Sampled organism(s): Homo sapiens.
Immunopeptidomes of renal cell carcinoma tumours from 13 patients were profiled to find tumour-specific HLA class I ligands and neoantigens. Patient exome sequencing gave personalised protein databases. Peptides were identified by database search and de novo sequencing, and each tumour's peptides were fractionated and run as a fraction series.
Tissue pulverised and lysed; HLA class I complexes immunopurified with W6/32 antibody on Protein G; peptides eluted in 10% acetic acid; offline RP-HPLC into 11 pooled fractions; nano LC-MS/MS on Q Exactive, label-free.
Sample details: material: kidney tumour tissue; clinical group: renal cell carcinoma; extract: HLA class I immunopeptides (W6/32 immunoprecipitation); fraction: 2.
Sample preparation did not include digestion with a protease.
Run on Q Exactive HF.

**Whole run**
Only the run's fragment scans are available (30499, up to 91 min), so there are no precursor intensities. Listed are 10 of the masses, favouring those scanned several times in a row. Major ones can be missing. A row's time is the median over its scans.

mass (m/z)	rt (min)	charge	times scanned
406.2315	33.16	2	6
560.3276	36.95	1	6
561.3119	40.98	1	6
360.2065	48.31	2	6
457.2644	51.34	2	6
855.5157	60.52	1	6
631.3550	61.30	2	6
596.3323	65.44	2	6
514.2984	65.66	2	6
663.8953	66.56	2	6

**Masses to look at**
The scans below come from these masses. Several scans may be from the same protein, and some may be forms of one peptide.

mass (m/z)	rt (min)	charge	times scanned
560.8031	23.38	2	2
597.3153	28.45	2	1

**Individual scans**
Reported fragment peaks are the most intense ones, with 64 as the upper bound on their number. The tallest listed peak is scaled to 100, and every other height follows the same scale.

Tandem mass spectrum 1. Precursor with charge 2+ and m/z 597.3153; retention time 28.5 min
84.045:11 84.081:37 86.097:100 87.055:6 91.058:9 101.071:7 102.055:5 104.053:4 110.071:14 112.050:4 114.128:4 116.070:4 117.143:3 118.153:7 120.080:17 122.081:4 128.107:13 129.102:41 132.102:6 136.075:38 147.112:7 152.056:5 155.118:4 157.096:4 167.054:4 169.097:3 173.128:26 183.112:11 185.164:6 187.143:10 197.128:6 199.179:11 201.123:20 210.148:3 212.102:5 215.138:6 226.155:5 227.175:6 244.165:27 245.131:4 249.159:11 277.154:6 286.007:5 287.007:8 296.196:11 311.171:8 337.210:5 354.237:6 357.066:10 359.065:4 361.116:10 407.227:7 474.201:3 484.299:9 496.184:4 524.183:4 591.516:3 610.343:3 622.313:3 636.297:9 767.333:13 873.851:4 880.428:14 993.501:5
First choice: VTILMNDYPK
Estimated probability: 50%
Next best: VTIIMNDYPK (prob. 50%)
The sequence fits with Ile and with Leu.
Protein: Signal peptidase complex catalytic subunit SEC11A (SEC11A, P67812) (or a close relative)
What each peak is under the best match:
147.112 y1
244.165 y2
407.227 y3
636.297 y5
767.333 y6
880.428 y7
993.501 y8
201.123 b2
129.102 y1-H2O
226.155 y2-H2O
183.112 b2-H2O
296.196 b3-H2O
173.128 a2
187.143 int TI-CO
197.128 int TI-H2O
199.179 int IL-CO
215.138 int TI
227.175 int IL
245.131 int LM
361.116 int MND
474.201 int LMND
524.183 int MNDY
84.081 Imm-K-NH3
86.097 Imm-L/I
87.055 Imm-N
104.053 Imm-M
136.075 Imm-Y

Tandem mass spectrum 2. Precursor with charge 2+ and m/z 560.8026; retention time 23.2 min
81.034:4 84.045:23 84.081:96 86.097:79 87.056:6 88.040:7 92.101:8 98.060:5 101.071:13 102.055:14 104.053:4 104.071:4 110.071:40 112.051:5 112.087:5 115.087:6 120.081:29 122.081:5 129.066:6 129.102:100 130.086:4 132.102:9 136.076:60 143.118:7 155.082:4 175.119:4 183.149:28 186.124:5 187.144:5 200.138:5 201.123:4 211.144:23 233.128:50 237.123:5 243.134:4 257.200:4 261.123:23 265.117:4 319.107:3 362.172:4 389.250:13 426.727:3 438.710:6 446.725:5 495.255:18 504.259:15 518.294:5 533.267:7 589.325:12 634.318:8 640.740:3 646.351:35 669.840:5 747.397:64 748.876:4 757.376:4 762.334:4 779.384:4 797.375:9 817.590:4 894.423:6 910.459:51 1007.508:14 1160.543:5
First choice: LPYTGAETRI
Estimated probability: 99%
Protein: Lysyl oxidase homolog 3 (LOXL3, P58215)
What each peak is:
132.102 y1
389.250 y3
518.294 y4
589.325 y5
646.351 y6
747.397 y7
910.459 y8
1007.508 y9
504.259 y9^2+
211.144 b2
495.255 b9^2+
446.725 y8-H2O^2+
183.149 a2
101.071 int GA-CO
129.066 int GA
233.128 int PY-CO
237.123 int YT-CO
261.123 int PY
265.117 int YT
362.172 int PYT
84.045 Imm-E-H2O
86.097 Imm-L/I
102.055 Imm-E
112.087 Imm-R-NH3
136.076 Imm-Y

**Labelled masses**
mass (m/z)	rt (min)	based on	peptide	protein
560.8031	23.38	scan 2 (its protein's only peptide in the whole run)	LPYTGAETRI	LOXL3 (rests on one peptide)
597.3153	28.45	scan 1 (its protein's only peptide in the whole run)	VTILMNDYPK (I or L uncertain)	SEC11A (or a close relative) (rests on one peptide)